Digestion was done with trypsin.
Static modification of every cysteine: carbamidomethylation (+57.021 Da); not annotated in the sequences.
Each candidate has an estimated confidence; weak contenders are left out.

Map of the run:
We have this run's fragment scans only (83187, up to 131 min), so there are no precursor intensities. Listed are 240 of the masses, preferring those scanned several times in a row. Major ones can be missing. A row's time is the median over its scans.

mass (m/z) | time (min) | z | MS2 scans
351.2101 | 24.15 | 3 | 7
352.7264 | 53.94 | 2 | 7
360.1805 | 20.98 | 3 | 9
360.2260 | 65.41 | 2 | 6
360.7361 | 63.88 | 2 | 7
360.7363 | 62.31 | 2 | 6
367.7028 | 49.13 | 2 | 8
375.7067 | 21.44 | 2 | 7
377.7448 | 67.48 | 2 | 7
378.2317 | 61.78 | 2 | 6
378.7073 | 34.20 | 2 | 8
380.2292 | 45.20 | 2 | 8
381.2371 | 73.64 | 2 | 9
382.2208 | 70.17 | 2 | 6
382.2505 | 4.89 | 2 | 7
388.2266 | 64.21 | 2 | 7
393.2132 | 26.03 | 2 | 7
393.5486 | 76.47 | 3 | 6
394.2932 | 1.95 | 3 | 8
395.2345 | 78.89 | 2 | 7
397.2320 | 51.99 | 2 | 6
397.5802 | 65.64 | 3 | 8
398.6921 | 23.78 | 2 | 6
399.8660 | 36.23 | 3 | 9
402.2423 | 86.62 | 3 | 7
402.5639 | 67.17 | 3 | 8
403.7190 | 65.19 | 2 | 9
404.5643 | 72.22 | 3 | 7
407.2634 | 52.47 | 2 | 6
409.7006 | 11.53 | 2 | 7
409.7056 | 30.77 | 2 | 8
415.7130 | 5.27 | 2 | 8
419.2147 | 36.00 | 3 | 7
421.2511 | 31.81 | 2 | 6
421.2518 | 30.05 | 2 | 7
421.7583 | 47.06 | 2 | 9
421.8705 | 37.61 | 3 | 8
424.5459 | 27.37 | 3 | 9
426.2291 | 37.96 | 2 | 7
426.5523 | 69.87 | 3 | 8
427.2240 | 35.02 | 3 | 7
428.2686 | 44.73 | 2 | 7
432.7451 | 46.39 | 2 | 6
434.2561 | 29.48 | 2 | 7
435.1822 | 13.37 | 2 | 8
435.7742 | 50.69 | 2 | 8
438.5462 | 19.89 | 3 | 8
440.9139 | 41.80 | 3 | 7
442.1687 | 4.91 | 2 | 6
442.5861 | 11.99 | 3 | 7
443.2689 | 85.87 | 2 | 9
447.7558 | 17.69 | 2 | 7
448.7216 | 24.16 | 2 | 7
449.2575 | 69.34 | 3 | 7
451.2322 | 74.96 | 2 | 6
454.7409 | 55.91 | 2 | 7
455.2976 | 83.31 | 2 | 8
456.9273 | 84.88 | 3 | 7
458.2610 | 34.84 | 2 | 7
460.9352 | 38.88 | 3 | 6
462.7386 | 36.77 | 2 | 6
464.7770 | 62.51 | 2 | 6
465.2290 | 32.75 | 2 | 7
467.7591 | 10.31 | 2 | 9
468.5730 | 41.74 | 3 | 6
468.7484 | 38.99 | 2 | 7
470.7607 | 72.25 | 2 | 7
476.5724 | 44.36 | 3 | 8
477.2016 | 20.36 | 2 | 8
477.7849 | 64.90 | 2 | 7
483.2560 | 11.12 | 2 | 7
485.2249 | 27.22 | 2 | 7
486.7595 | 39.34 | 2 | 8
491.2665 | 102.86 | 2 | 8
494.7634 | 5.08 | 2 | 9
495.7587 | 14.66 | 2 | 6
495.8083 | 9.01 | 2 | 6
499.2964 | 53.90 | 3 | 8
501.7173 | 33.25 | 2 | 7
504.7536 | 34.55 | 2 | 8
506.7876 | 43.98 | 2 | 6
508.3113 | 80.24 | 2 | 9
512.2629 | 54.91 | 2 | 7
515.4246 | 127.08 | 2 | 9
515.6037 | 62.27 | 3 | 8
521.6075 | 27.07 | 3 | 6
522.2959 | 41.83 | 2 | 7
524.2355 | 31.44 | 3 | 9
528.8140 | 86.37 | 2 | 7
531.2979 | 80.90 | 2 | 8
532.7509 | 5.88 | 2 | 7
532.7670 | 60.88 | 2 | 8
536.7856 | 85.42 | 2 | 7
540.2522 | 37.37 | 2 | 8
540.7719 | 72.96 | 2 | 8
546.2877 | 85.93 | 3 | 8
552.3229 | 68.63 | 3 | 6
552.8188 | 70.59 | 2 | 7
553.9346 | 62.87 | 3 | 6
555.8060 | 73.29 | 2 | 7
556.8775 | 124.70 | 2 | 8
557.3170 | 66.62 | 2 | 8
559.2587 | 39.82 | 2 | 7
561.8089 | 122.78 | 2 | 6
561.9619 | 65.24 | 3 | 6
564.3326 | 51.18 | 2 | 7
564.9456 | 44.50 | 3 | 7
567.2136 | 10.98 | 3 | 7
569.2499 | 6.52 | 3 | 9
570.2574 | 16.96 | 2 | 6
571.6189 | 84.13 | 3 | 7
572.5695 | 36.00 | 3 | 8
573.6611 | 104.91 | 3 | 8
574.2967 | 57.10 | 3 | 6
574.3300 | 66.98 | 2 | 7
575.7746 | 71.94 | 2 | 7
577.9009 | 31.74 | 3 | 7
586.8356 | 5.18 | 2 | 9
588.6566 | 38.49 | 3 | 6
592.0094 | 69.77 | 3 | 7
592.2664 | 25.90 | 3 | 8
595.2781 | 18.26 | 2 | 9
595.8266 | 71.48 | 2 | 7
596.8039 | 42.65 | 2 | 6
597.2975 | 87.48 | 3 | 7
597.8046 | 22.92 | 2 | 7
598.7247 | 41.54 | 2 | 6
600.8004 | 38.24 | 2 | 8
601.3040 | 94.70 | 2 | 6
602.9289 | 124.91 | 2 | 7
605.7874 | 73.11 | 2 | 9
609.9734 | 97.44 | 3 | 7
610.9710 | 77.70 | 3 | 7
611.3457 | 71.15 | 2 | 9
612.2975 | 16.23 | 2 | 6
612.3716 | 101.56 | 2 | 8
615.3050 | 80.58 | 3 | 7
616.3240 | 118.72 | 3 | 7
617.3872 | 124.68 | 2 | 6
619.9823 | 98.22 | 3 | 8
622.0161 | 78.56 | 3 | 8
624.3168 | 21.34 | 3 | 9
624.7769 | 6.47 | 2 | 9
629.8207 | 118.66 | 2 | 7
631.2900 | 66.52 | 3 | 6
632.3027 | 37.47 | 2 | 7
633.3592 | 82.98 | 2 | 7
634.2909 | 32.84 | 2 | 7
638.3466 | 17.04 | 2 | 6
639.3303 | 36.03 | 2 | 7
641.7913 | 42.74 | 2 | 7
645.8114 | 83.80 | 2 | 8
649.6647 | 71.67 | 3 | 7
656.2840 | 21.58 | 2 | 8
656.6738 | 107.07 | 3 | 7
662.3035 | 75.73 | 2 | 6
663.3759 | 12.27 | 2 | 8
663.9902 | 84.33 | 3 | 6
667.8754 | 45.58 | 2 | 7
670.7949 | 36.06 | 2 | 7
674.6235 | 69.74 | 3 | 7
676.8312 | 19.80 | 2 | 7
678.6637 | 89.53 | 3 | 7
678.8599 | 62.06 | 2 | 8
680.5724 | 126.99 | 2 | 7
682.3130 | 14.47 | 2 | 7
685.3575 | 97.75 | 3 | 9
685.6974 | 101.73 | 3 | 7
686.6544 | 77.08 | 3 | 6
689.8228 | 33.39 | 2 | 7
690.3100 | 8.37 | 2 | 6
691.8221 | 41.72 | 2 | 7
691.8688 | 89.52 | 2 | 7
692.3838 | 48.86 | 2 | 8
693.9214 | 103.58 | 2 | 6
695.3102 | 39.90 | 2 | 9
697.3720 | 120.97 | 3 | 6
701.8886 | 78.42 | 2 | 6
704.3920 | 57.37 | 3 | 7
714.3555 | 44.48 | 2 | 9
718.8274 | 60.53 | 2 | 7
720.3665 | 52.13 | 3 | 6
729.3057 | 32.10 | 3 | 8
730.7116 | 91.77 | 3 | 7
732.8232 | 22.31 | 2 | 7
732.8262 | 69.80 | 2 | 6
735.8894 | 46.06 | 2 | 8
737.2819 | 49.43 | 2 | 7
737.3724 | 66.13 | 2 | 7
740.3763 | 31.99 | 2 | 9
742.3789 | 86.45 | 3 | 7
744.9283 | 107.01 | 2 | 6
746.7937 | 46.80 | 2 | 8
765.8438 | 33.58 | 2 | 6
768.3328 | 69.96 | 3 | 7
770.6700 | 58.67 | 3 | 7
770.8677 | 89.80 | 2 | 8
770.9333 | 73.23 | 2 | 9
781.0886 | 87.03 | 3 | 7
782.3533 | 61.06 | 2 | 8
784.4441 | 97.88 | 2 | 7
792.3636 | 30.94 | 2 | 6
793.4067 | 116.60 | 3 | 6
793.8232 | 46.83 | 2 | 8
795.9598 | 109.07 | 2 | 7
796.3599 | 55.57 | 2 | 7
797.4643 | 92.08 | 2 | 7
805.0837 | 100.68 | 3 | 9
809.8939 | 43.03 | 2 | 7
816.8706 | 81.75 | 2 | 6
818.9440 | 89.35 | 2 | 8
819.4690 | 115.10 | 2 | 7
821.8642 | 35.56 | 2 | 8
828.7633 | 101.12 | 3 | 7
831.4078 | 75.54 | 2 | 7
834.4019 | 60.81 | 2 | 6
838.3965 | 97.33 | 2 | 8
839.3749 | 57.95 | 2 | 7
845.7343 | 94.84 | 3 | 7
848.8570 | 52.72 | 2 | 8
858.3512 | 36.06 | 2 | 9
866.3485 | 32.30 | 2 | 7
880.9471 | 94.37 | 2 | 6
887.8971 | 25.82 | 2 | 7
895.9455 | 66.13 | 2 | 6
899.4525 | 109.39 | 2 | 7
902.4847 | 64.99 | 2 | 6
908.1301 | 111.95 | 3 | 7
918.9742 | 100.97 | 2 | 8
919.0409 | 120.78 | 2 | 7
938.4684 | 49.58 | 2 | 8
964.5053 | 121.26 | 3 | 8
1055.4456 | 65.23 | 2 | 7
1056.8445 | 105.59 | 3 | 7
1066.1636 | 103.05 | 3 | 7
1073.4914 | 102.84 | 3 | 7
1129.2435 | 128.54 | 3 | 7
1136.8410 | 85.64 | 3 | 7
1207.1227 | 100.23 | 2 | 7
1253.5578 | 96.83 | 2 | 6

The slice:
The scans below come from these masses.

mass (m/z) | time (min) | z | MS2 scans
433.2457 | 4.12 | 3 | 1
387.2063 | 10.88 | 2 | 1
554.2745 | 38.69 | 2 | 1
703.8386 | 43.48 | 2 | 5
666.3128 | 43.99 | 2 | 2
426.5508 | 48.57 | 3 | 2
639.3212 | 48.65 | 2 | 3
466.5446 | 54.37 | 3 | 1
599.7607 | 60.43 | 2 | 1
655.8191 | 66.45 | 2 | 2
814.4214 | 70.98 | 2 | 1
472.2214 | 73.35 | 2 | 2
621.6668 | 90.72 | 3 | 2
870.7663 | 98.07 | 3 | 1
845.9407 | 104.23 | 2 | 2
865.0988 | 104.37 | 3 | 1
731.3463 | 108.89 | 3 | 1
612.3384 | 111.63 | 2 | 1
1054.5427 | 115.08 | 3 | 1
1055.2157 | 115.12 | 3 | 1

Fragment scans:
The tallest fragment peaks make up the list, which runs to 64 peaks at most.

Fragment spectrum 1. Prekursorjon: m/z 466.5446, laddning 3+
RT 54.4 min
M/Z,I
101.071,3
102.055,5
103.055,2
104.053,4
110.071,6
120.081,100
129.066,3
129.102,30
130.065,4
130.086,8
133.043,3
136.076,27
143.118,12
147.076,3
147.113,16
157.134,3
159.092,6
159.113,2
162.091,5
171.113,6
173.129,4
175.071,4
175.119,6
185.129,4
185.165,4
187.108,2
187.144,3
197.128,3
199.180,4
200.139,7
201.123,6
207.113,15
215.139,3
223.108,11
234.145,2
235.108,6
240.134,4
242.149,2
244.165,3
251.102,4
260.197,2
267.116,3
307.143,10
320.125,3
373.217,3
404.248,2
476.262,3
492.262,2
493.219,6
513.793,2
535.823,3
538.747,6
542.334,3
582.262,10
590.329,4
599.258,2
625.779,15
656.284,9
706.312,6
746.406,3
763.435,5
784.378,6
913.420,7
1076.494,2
Marked peaks: Imm-E 102.055, Imm-F 120.081, y1-H2O+ 129.102, y1-NH3+ 130.086, Imm-C(cam) 133.043, Imm-Y 136.076, SS-CO internal 147.076, y1+ 147.113, Imm-W 159.092, SS internal 175.071, a2+ 207.113, SY-CO internal 223.108, b2+ 235.108, SY internal 251.102, y2+ 307.143, y3+ 493.219, y7++ 538.747, y8++ 582.262, y9++ 625.779, y4+ 656.284, y5+ 784.378, y6+ 913.420, y7+ 1076.494
ID: FSSYEKYWCK
Est. probability: 0.99

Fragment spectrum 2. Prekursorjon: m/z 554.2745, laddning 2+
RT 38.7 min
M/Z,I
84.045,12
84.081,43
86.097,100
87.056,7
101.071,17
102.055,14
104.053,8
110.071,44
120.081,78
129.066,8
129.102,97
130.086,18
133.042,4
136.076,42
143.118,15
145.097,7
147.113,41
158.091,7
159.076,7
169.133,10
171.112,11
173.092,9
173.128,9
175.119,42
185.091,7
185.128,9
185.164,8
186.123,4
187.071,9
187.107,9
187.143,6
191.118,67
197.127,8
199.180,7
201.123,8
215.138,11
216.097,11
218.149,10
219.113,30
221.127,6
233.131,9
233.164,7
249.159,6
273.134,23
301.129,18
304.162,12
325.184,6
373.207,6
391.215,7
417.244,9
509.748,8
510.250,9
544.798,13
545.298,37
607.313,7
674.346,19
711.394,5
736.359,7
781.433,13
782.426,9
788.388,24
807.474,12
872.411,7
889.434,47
Marked peaks: Imm-E-H2O 84.045, Imm-L/I 86.097, Imm-N 87.056, Imm-Q 101.071, Imm-E 102.055, Imm-F 120.081, y1-NH3+ 158.091, y1+ 175.119, a2+ 191.118, TN internal 216.097, b2+ 219.113, y2+ 304.162, y3+ 417.244, y8-H2O++ 509.748, y8-NH3++ 510.250, y4+ 545.298, y5+ 674.346, y6+ 788.388, y7-NH3+ 872.411, y7+ 889.434
ID: AFTNEQLER
Est. probability: 0.99

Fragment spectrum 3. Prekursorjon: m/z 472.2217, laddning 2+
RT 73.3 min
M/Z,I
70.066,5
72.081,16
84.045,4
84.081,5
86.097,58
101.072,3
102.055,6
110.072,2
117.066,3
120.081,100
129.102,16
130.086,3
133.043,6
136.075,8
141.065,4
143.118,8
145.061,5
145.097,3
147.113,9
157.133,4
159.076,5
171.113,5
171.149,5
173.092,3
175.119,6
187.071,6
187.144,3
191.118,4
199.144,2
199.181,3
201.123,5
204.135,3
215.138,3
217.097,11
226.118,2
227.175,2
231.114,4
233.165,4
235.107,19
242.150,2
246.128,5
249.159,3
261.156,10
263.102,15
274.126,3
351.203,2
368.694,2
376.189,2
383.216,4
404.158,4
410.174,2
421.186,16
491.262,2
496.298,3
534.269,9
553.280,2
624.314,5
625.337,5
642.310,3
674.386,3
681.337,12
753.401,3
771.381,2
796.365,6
Marked peaks: Imm-K-NH3 84.081, Imm-L/I 86.097, Imm-F 120.081, y1-H2O+ 129.102, y1-NH3+ 130.086, Imm-C(cam) 133.043, y1+ 147.113, a2+ 235.107, y2+ 261.156, b2+ 263.102, DFL internal 376.189, y3-NH3+ 404.158, b3+ 410.174, y3+ 421.186, y4+ 534.269, y5+ 681.337, y6+ 796.365
ID: FDFLCNK
Est. probability: 0.99

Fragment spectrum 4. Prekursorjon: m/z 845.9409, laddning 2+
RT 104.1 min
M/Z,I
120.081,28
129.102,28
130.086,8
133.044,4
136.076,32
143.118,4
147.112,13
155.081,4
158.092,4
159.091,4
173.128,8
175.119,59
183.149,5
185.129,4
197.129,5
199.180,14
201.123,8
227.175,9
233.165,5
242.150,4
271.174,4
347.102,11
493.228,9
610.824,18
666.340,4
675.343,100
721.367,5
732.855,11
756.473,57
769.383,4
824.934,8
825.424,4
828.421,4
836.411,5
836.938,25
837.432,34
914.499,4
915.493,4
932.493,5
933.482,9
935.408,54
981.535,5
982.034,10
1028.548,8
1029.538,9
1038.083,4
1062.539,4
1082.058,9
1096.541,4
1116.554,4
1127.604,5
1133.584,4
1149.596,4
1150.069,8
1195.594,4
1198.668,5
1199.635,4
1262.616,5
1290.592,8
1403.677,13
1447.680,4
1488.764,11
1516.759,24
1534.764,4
Marked peaks: y1-NH3+ 158.092, y1+ 175.119, AL internal 185.129, a2+ 199.180, b2+ 227.175, IGA internal 242.150, y2-NH3+ 271.174, b4+ 493.228, y13-H2O++ 666.340, y13++ 675.343, y14++ 732.855, y7+ 756.473, p-H2O++ 836.938, p-NH3++ 837.432, b9+ 935.408, b13+ 1290.592, b14+ 1403.677, y14-NH3+ 1447.680, a15+ 1488.764, b15+ 1516.759
ID: LLDEAQAGDNIGALLR + a sodium ion in place of a proton (+21.982 Da) (site open)
Est. probability: 0.90

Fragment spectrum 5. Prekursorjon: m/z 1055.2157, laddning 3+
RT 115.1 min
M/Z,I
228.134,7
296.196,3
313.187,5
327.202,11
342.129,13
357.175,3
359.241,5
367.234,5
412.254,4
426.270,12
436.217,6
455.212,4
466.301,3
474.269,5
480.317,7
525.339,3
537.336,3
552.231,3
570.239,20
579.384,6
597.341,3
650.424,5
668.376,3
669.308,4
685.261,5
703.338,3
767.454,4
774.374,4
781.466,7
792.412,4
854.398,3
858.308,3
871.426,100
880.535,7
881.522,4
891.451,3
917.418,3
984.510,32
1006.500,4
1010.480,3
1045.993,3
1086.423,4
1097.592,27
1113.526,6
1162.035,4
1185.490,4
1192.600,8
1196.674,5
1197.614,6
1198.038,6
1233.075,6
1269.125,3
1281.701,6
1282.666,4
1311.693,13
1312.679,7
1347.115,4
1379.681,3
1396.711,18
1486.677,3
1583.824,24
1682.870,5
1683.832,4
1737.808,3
Marked peaks: PVV internal 296.196, PDE internal 342.129, y3+ 359.241, GIPV internal 367.234, y8++ 436.217, PDEI internal 455.212, y4+ 474.269, b5+ 480.317, PDEID internal 570.239, b6+ 579.384, PVVAMV internal 597.341, b7+ 650.424, PDEIDV internal 669.308, y6+ 703.338, y7+ 774.374, b8+ 781.466, y8-NH3+ 854.398, y8+ 871.426, b9+ 880.535, y9+ 984.510, y10+ 1097.592, y11+ 1196.674, b13+ 1281.701, y12+ 1311.693, b14-NH3+ 1379.681, b14+ 1396.711
ID: LGIPVVAMVDTNADPDEIDVIIPANDDAIR with an M+2 precursor
Est. probability: 0.98

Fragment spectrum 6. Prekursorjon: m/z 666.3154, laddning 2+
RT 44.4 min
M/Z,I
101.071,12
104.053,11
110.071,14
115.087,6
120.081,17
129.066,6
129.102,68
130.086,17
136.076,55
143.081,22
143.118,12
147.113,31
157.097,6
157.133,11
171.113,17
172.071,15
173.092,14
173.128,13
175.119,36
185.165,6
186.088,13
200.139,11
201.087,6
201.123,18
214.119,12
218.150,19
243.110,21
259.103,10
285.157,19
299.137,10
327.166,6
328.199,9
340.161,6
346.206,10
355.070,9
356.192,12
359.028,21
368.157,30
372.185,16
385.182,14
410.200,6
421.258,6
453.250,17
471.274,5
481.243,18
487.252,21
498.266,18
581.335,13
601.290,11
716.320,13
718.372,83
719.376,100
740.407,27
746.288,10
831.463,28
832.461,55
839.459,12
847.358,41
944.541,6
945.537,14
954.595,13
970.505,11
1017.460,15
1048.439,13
Marked peaks: Imm-M 104.053, y1-H2O+ 129.102, y1-NH3+ 130.086, y1+ 147.113, a2+ 173.128, y2-H2O+ 200.139, b2+ 201.123, y2+ 218.150, b4+ 372.185, y5+ 487.252, y6+ 601.290, y7+ 716.320, y8+ 847.358, y10+ 1017.460
ID: ISNGIMDNPGDAK
Est. probability: 0.99

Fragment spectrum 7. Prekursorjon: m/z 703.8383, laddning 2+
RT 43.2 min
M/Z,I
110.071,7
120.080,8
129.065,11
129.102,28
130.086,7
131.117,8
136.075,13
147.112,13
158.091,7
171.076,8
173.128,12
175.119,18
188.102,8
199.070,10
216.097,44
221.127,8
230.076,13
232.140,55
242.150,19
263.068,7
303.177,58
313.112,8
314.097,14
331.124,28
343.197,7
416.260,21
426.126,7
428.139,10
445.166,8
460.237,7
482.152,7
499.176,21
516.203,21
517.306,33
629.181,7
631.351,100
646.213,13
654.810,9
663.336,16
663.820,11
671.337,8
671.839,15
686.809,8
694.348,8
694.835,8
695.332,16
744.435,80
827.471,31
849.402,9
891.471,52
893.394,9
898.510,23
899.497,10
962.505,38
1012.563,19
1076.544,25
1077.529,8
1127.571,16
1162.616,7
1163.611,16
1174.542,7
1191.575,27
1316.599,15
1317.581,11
Marked peaks: y1-H2O+ 129.102, y1-NH3+ 130.086, y1+ 147.112, a2+ 188.102, b2-NH3+ 199.070, b2+ 216.097, b3-H2O+ 313.112, b3-NH3+ 314.097, b3+ 331.124, b4-NH3+ 428.139, b4+ 445.166, b5-NH3+ 499.176, b5+ 516.203, p-H2O++ 694.835, p-NH3++ 695.332, y8+ 891.471, y9+ 962.505, y10+ 1076.544, y11-NH3+ 1174.542, y11+ 1191.575
ID: TNDNADADTKITK
Est. probability: 0.75

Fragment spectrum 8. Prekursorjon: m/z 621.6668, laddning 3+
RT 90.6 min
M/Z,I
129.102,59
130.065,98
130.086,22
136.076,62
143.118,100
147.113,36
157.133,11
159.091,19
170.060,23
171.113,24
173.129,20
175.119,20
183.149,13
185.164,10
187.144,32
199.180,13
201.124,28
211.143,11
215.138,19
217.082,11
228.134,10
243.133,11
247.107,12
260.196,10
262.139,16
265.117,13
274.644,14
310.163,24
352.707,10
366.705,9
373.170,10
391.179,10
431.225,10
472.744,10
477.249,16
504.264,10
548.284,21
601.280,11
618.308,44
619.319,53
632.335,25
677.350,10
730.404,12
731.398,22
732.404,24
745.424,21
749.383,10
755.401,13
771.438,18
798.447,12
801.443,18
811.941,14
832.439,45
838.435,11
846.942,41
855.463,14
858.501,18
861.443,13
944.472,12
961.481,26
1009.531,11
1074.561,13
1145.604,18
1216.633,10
Marked peaks: y1-H2O+ 129.102, y1-NH3+ 130.086, a2+ 143.118, y1+ 147.113, b2+ 171.113, y2+ 262.139, y3-H2O+ 373.170, y3+ 391.179, y4+ 504.264, PIEHA internal 548.284, y5-NH3+ 601.280, y5+ 618.308, PIEHAA internal 619.319, y12++ 677.350, y6+ 731.398, b15++ 801.443, y7+ 832.439, y15-NH3++ 838.435, y15++ 846.942, y8-NH3+ 944.472, y8+ 961.481, y9+ 1074.561, y10+ 1145.604, y11+ 1216.633
ID: GLPIEHAAIETINLEDK
Est. probability: 0.99

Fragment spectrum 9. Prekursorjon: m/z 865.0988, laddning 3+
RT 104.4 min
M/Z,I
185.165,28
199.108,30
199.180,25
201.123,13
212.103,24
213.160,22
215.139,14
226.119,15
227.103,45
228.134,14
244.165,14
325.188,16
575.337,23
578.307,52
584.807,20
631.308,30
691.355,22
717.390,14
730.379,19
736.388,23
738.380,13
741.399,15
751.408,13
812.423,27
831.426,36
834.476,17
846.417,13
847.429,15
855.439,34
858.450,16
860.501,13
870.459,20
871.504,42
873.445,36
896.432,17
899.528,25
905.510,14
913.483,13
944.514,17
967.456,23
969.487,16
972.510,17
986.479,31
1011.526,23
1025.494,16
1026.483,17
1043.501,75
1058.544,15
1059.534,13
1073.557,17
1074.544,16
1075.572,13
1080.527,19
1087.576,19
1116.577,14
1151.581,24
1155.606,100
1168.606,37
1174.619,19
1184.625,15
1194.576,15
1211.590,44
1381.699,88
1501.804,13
Marked peaks: PE-CO internal 199.108, TV internal 201.123, PN internal 212.103, TL internal 215.139, GPA internal 226.119, PE internal 227.103, NL internal 228.134, PNL internal 325.188, y10++ 578.307, y5+ 631.308, y12++ 691.355, y6+ 730.379, b6+ 741.399, y7+ 831.426, b7+ 855.439, y8+ 944.514, b8+ 986.479, b9-H2O+ 1025.494, b9-NH3+ 1026.483, b9+ 1043.501, y10+ 1155.606, b11+ 1211.590, y12+ 1381.699
ID: FLHTLENMGPAPEPNLTVFYSSK with an M+1 precursor
Est. probability: 0.99

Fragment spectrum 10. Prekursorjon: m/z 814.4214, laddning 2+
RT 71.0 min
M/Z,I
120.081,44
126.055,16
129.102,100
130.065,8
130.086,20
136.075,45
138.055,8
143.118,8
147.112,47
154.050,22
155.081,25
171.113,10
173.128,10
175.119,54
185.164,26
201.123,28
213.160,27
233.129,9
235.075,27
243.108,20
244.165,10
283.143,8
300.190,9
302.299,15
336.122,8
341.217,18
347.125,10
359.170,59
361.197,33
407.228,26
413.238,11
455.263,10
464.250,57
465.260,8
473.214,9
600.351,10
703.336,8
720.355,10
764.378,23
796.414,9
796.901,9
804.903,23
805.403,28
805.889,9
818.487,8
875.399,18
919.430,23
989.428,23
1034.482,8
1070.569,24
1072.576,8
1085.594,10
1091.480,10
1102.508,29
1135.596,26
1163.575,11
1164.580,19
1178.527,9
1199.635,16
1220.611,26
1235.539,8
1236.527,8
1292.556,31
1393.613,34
Marked peaks: Imm-F 120.081, y1-H2O+ 129.102, y1-NH3+ 130.086, Imm-Y 136.075, y1+ 147.112, b3+ 361.197, y3+ 407.228, y4+ 464.250, p-NH3++ 805.403, b11+ 1220.611
ID: GFRVQFNNSIGPYK with an M+1 precursor
Est. probability: 0.65

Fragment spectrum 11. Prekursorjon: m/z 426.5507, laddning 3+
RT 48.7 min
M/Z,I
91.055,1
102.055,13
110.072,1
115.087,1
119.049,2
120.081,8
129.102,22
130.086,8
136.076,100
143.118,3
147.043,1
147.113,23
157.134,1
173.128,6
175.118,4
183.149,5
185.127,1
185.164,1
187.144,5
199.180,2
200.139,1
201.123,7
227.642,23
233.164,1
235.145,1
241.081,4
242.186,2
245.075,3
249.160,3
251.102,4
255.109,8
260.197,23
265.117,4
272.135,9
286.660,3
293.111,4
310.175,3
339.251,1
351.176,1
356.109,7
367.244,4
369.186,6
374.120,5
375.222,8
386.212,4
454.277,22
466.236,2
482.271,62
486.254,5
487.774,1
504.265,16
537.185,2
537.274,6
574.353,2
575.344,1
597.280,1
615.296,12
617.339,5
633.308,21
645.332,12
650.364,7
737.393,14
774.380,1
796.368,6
Marked peaks: Imm-E 102.055, y1-H2O+ 129.102, y1-NH3+ 130.086, Imm-Y 136.076, y1+ 147.113, y2-H2O+ 242.186, ED internal 245.075, b2-NH3+ 255.109, y2+ 260.197, YE-CO internal 265.117, b2+ 272.135, YE internal 293.111, b3-H2O+ 351.176, EED-H2O internal 356.109, RPI internal 367.244, b3+ 369.186, EED internal 374.120, y3+ 375.222, a4+ 454.277, b4+ 482.271, y4-H2O+ 486.254, y4+ 504.265, YEED internal 537.185, y5-H2O+ 615.296, a5+ 617.339, y5+ 633.308, b5+ 645.332, b6+ 774.380, y6+ 796.368
ID: DRPIYEEDLK
Est. probability: 0.99

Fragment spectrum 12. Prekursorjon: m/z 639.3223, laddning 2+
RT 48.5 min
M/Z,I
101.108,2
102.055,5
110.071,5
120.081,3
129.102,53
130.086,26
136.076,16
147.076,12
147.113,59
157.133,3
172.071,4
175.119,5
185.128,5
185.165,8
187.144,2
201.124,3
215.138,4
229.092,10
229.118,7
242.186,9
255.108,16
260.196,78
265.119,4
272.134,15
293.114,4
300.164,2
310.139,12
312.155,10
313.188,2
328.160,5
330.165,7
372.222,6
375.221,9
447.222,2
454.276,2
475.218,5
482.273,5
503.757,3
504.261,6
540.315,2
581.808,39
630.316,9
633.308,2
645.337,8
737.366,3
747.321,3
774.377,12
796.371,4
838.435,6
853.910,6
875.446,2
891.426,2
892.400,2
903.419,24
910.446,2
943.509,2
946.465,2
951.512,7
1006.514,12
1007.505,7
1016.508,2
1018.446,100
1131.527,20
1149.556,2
Same neutral mass as scan 11, in a different charge state and at about the same time. The peaks in common include scan 11's b5+, b6+, y1+, y2+, y3+, y4+, y5+ and y6+.
Marked peaks: Imm-K 101.108, Imm-E 102.055, y1-H2O+ 129.102, y1-NH3+ 130.086, Imm-Y 136.076, y1+ 147.113, DL-CO internal 201.124, DL internal 229.118, y2-H2O+ 242.186, b2-NH3+ 255.108, y2+ 260.196, YE-CO internal 265.119, b2+ 272.134, YE internal 293.114, y3+ 375.221, a4+ 454.276, b4+ 482.273, y8++ 503.757, y4+ 504.261, y9++ 581.808, p-H2O++ 630.316, y5+ 633.308, b5+ 645.337, PIYEED internal 747.321, b6+ 774.377, y6+ 796.371, b7+ 903.419, y8+ 1006.514, b8+ 1018.446, b9+ 1131.527
ID: DRPIYEEDLK
Est. probability: 0.99

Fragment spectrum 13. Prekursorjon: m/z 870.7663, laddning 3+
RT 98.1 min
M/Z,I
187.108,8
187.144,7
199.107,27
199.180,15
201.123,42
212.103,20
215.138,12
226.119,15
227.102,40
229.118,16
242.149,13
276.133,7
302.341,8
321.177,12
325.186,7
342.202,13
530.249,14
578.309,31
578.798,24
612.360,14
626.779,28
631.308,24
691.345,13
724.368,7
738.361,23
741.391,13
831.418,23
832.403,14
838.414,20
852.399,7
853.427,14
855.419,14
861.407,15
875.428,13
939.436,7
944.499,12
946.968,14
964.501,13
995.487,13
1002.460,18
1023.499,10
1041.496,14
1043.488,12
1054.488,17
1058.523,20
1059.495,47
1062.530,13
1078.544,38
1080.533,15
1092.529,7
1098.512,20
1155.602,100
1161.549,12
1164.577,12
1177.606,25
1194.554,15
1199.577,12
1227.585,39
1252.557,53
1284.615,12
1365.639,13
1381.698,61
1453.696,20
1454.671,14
Marked peaks: GPA internal 226.119, y3+ 321.177, PNL internal 325.186, b9++ 530.249, y10++ 578.309, b5+ 612.360, y5+ 631.308, y12++ 691.345, b6+ 741.391, y7+ 831.418, b7-NH3+ 838.414, b7+ 855.419, y8+ 944.499, b9-CH4SO+ 995.487, b8+ 1002.460, b9-H2O+ 1041.496, b9+ 1059.495, y10+ 1155.602, b11+ 1227.585, y12+ 1381.698, b13+ 1453.696
ID: FLHTLENM[Oxidation]GPAPEPNLTVFYSSK with an M+2 precursor
Est. probability: 0.99

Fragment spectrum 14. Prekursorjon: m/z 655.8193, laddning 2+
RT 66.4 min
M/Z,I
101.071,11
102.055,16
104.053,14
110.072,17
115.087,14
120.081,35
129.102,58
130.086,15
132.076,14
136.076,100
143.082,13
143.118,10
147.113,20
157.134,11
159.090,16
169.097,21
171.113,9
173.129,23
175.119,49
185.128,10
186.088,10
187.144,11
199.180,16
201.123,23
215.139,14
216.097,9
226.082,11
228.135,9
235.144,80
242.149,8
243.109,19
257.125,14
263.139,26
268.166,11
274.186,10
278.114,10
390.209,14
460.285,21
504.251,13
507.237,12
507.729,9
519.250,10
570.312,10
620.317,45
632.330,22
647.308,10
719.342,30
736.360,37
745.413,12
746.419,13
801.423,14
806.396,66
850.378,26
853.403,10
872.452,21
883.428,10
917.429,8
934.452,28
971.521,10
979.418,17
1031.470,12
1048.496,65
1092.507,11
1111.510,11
Marked peaks: Imm-Q 101.071, Imm-Y 136.076, Imm-W 159.090, y1+ 175.119, a2+ 235.144, NQ internal 243.109, b2+ 263.139, y2+ 274.186, YN internal 278.114, y4+ 460.285, y5+ 620.317, p-NH3++ 647.308, y6+ 806.396, y7-NH3+ 917.429, y7+ 934.452, y8-NH3+ 1031.470, y8+ 1048.496
ID: VYNQWCSVVR
Est. probability: 0.99
Further peaks fit a co-eluting peptide: AANAGGVATSALEMSQNSQR, charge 3, m/z 654.98; its peaks: b2+ 143.082, b3+ 257.125, y3+ 390.209, y4+ 504.251, y6+ 719.342, y7+ 850.378, y8+ 979.418, y9+ 1092.507

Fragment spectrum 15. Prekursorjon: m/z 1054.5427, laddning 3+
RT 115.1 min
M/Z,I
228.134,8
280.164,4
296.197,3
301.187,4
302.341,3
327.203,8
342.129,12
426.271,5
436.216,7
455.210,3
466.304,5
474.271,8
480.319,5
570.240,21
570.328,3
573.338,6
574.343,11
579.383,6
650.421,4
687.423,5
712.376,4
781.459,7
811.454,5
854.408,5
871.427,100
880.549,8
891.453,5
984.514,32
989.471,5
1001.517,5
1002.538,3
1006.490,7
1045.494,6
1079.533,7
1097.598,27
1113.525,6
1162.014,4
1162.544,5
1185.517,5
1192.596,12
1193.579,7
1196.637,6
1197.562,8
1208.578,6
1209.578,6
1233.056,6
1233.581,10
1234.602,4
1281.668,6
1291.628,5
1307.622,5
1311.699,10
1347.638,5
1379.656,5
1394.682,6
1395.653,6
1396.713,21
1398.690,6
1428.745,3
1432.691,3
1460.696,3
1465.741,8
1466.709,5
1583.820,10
Marked peaks: PVV internal 296.197, PDE internal 342.129, y8++ 436.216, PDEI internal 455.210, y4+ 474.271, b5+ 480.319, PDEID internal 570.240, b6+ 579.383, b7+ 650.421, b8+ 781.459, y8-NH3+ 854.408, y8+ 871.427, b9+ 880.549, y9+ 984.514, y10+ 1097.598, b13+ 1281.668, y12+ 1311.699, b14+ 1396.713
ID: LGIPVVAMVDTNADPDEIDVIIPANDDAIR
Est. probability: 0.90

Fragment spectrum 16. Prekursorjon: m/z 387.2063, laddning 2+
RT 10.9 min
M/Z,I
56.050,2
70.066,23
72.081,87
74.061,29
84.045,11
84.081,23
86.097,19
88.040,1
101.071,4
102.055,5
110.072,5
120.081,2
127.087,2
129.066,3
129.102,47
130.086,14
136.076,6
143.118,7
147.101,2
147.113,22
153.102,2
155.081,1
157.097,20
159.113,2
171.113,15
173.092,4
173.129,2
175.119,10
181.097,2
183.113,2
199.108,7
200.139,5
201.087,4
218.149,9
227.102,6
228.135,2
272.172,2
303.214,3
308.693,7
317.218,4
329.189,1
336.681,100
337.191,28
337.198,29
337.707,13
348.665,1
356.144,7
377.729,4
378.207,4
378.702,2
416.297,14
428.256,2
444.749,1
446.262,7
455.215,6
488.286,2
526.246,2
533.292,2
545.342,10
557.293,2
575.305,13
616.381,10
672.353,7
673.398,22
Marked peaks: Imm-P 70.066, Imm-V 72.081, a1+ 74.061, Imm-E-H2O 84.045, Imm-K-NH3 84.081, Imm-E 102.055, y1-H2O+ 129.102, y1-NH3+ 130.086, y1+ 147.113, a2+ 171.113, b2-H2O+ 181.097, b2+ 199.108, y2-H2O+ 200.139, y2+ 218.149, PE internal 227.102, y3+ 317.218, y6++ 336.681, PEE internal 356.144, y4-H2O+ 428.256, y4+ 446.262, PEEV internal 455.215, y5-H2O+ 557.293, y5+ 575.305, y6+ 672.353
ID: TPEEVAK
Est. probability: 0.98

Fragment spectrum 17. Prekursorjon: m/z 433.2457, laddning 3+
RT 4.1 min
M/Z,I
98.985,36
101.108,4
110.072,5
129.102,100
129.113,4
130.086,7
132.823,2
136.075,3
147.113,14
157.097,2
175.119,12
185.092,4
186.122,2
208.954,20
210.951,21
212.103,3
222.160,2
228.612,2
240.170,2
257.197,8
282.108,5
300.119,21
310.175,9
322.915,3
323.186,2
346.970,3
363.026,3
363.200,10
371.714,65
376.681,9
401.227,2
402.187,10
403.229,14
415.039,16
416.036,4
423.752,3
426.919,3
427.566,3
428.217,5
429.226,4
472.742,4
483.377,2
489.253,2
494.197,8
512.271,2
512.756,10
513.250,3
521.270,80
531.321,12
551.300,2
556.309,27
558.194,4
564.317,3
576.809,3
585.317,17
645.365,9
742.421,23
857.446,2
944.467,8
Marked peaks: a1+ 101.108, b2++ 129.102, Imm-R 129.113, PS-CO internal 157.097, y1+ 175.119, PS internal 185.092, PN internal 212.103, b2-NH3+ 240.170, b2+ 257.197, PSD-H2O internal 282.108, PSD internal 300.119, y5++ 323.186, y6-NH3++ 363.200, y6++ 371.714, y3+ 403.229, p-NH3+++ 427.566, y7++ 429.226, y8++ 472.742, y9-NH3++ 512.756, y9++ 521.270, y4+ 531.321, b5+ 556.309, y10-NH3++ 576.809, y10++ 585.317, y5+ 645.365, y6+ 742.421, y7+ 857.446
ID: KKPSDPNKVER
Est. probability: 0.99

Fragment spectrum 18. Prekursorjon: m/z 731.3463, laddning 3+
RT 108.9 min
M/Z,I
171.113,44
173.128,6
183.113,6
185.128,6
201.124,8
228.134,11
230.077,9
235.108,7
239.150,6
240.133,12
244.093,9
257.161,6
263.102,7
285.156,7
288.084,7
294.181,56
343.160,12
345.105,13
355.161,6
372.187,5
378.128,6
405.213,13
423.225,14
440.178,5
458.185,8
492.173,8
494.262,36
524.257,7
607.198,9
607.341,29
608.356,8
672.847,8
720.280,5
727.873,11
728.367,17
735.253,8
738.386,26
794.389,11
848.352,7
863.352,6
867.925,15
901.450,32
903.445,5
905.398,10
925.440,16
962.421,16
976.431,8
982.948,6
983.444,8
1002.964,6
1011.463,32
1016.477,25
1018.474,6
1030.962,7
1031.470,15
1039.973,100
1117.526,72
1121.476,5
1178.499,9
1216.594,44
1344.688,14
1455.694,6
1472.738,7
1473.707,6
Marked peaks: b2+ 171.113, VT-CO internal 173.128, VT-H2O internal 183.113, LA internal 185.128, VT internal 201.124, b3+ 228.134, GGD internal 230.077, DF-CO internal 235.108, DQ internal 244.093, QK internal 257.161, DF internal 263.102, GDD internal 288.084, y2+ 294.181, b4+ 343.160, GGDD internal 345.105, DQK internal 372.187, DDF internal 378.128, y3-H2O+ 405.213, y3+ 423.225, b5-H2O+ 440.178, b5+ 458.185, y4+ 494.262, y5+ 607.341, y11++ 672.847, b7+ 720.280, y12-H2O++ 727.873, y12-NH3++ 728.367, y6+ 738.386, y13++ 794.389, b8+ 848.352, y14++ 867.925, y7+ 901.450, y15++ 925.440, b9+ 976.431, y16++ 982.948, y16++ isotope 983.444, y17++ 1011.463, y8+ 1016.477, y18-H2O++ 1030.962, y18-NH3++ 1031.470, y18++ 1039.973, y9+ 1117.526, y10+ 1216.594, y11+ 1344.688, y12+ 1472.738
ID: LGGDDFDQKVTDYMLAEFK
Est. probability: 0.99

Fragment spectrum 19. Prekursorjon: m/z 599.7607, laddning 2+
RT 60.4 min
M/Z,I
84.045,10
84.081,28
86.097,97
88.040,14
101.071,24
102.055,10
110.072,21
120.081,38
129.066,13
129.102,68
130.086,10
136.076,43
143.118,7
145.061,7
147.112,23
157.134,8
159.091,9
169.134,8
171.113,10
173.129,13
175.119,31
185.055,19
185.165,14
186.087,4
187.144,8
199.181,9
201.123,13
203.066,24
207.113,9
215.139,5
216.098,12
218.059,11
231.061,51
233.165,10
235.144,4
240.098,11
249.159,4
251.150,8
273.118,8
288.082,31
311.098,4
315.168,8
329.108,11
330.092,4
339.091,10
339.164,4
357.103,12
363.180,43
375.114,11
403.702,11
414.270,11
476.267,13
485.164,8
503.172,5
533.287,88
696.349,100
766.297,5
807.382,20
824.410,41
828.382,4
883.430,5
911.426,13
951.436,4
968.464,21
Marked peaks: Imm-Q-NH3 84.045, Imm-L/I 86.097, a1+ 88.040, Imm-Q 101.071, Imm-Y 136.076, GL-CO internal 143.118, GS internal 145.061, GL internal 171.113, y1+ 175.119, a2+ 203.066, SQ internal 216.098, b2+ 231.061, GSQ internal 273.118, b3+ 288.082, b4-H2O+ 357.103, y3+ 363.180, b4+ 375.114, y4+ 476.267, b5-H2O+ 485.164, b5+ 503.172, y5+ 533.287, y6+ 696.349, y7-NH3+ 807.382, y7+ 824.410, y9-NH3+ 951.436, y9+ 968.464
ID: DDGSQYGLGMR
Est. probability: 0.99

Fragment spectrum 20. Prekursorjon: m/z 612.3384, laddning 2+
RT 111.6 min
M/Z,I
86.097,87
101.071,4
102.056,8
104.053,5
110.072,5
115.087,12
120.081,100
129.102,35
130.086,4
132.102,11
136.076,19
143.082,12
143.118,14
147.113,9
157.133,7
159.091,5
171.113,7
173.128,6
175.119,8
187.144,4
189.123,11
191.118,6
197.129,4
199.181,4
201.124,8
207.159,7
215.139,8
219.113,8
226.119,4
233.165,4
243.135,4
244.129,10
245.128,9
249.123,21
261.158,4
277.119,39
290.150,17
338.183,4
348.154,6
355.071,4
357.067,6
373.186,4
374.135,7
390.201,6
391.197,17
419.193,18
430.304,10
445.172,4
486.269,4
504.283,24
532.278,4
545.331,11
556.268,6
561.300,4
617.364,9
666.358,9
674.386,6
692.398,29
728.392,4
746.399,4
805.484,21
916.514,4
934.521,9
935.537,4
Marked peaks: Imm-L/I 86.097, Imm-E 102.056, a2+ 115.087, Imm-F 120.081, y1+ 132.102, b2+ 143.082, y2-H2O+ 171.113, y2+ 189.123, AF-CO internal 191.118, EI-CO internal 215.139, AF internal 219.113, IF-CO internal 233.165, EI internal 243.135, DK internal 244.129, FE-CO internal 249.123, IF internal 261.158, FE internal 277.119, b3+ 290.150, AFE internal 348.154, FEI internal 390.201, a4+ 391.197, b4+ 419.193, y4+ 430.304, a5+ 504.283, b5+ 532.278, y5+ 545.331, y6-H2O+ 674.386, y6+ 692.398, y7+ 805.484, y8-H2O+ 916.514, y8+ 934.521
ID: AAFEIFDKLGL
Est. probability: 0.99

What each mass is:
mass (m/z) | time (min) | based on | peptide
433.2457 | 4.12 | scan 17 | KKPSDPNKVER
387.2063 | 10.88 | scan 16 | TPEEVAK
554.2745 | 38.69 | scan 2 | AFTNEQLER
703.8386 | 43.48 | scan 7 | TNDNADADTKITK (uncertain)
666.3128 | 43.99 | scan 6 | ISNGIMDNPGDAK
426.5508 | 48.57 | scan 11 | DRPIYEEDLK
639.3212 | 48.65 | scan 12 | DRPIYEEDLK
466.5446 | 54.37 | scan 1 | FSSYEKYWCK
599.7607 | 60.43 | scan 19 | DDGSQYGLGMR
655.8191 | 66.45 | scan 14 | VYNQWCSVVR
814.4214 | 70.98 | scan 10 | GFRVQFNNSIGPYK with an M+1 precursor (uncertain)
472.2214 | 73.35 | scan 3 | FDFLCNK
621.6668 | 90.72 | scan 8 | GLPIEHAAIETINLEDK
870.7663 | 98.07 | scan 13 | FLHTLENM[Oxidation]GPAPEPNLTVFYSSK with an M+2 precursor
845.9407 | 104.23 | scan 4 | LLDEAQAGDNIGALLR, carrying a sodium ion in place of a proton (+21.982 Da) at an undetermined site
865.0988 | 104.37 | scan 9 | FLHTLENMGPAPEPNLTVFYSSK with an M+1 precursor
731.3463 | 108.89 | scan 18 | LGGDDFDQKVTDYMLAEFK
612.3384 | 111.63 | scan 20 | AAFEIFDKLGL
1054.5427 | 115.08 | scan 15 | LGIPVVAMVDTNADPDEIDVIIPANDDAIR
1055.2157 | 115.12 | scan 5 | LGIPVVAMVDTNADPDEIDVIIPANDDAIR with an M+2 precursor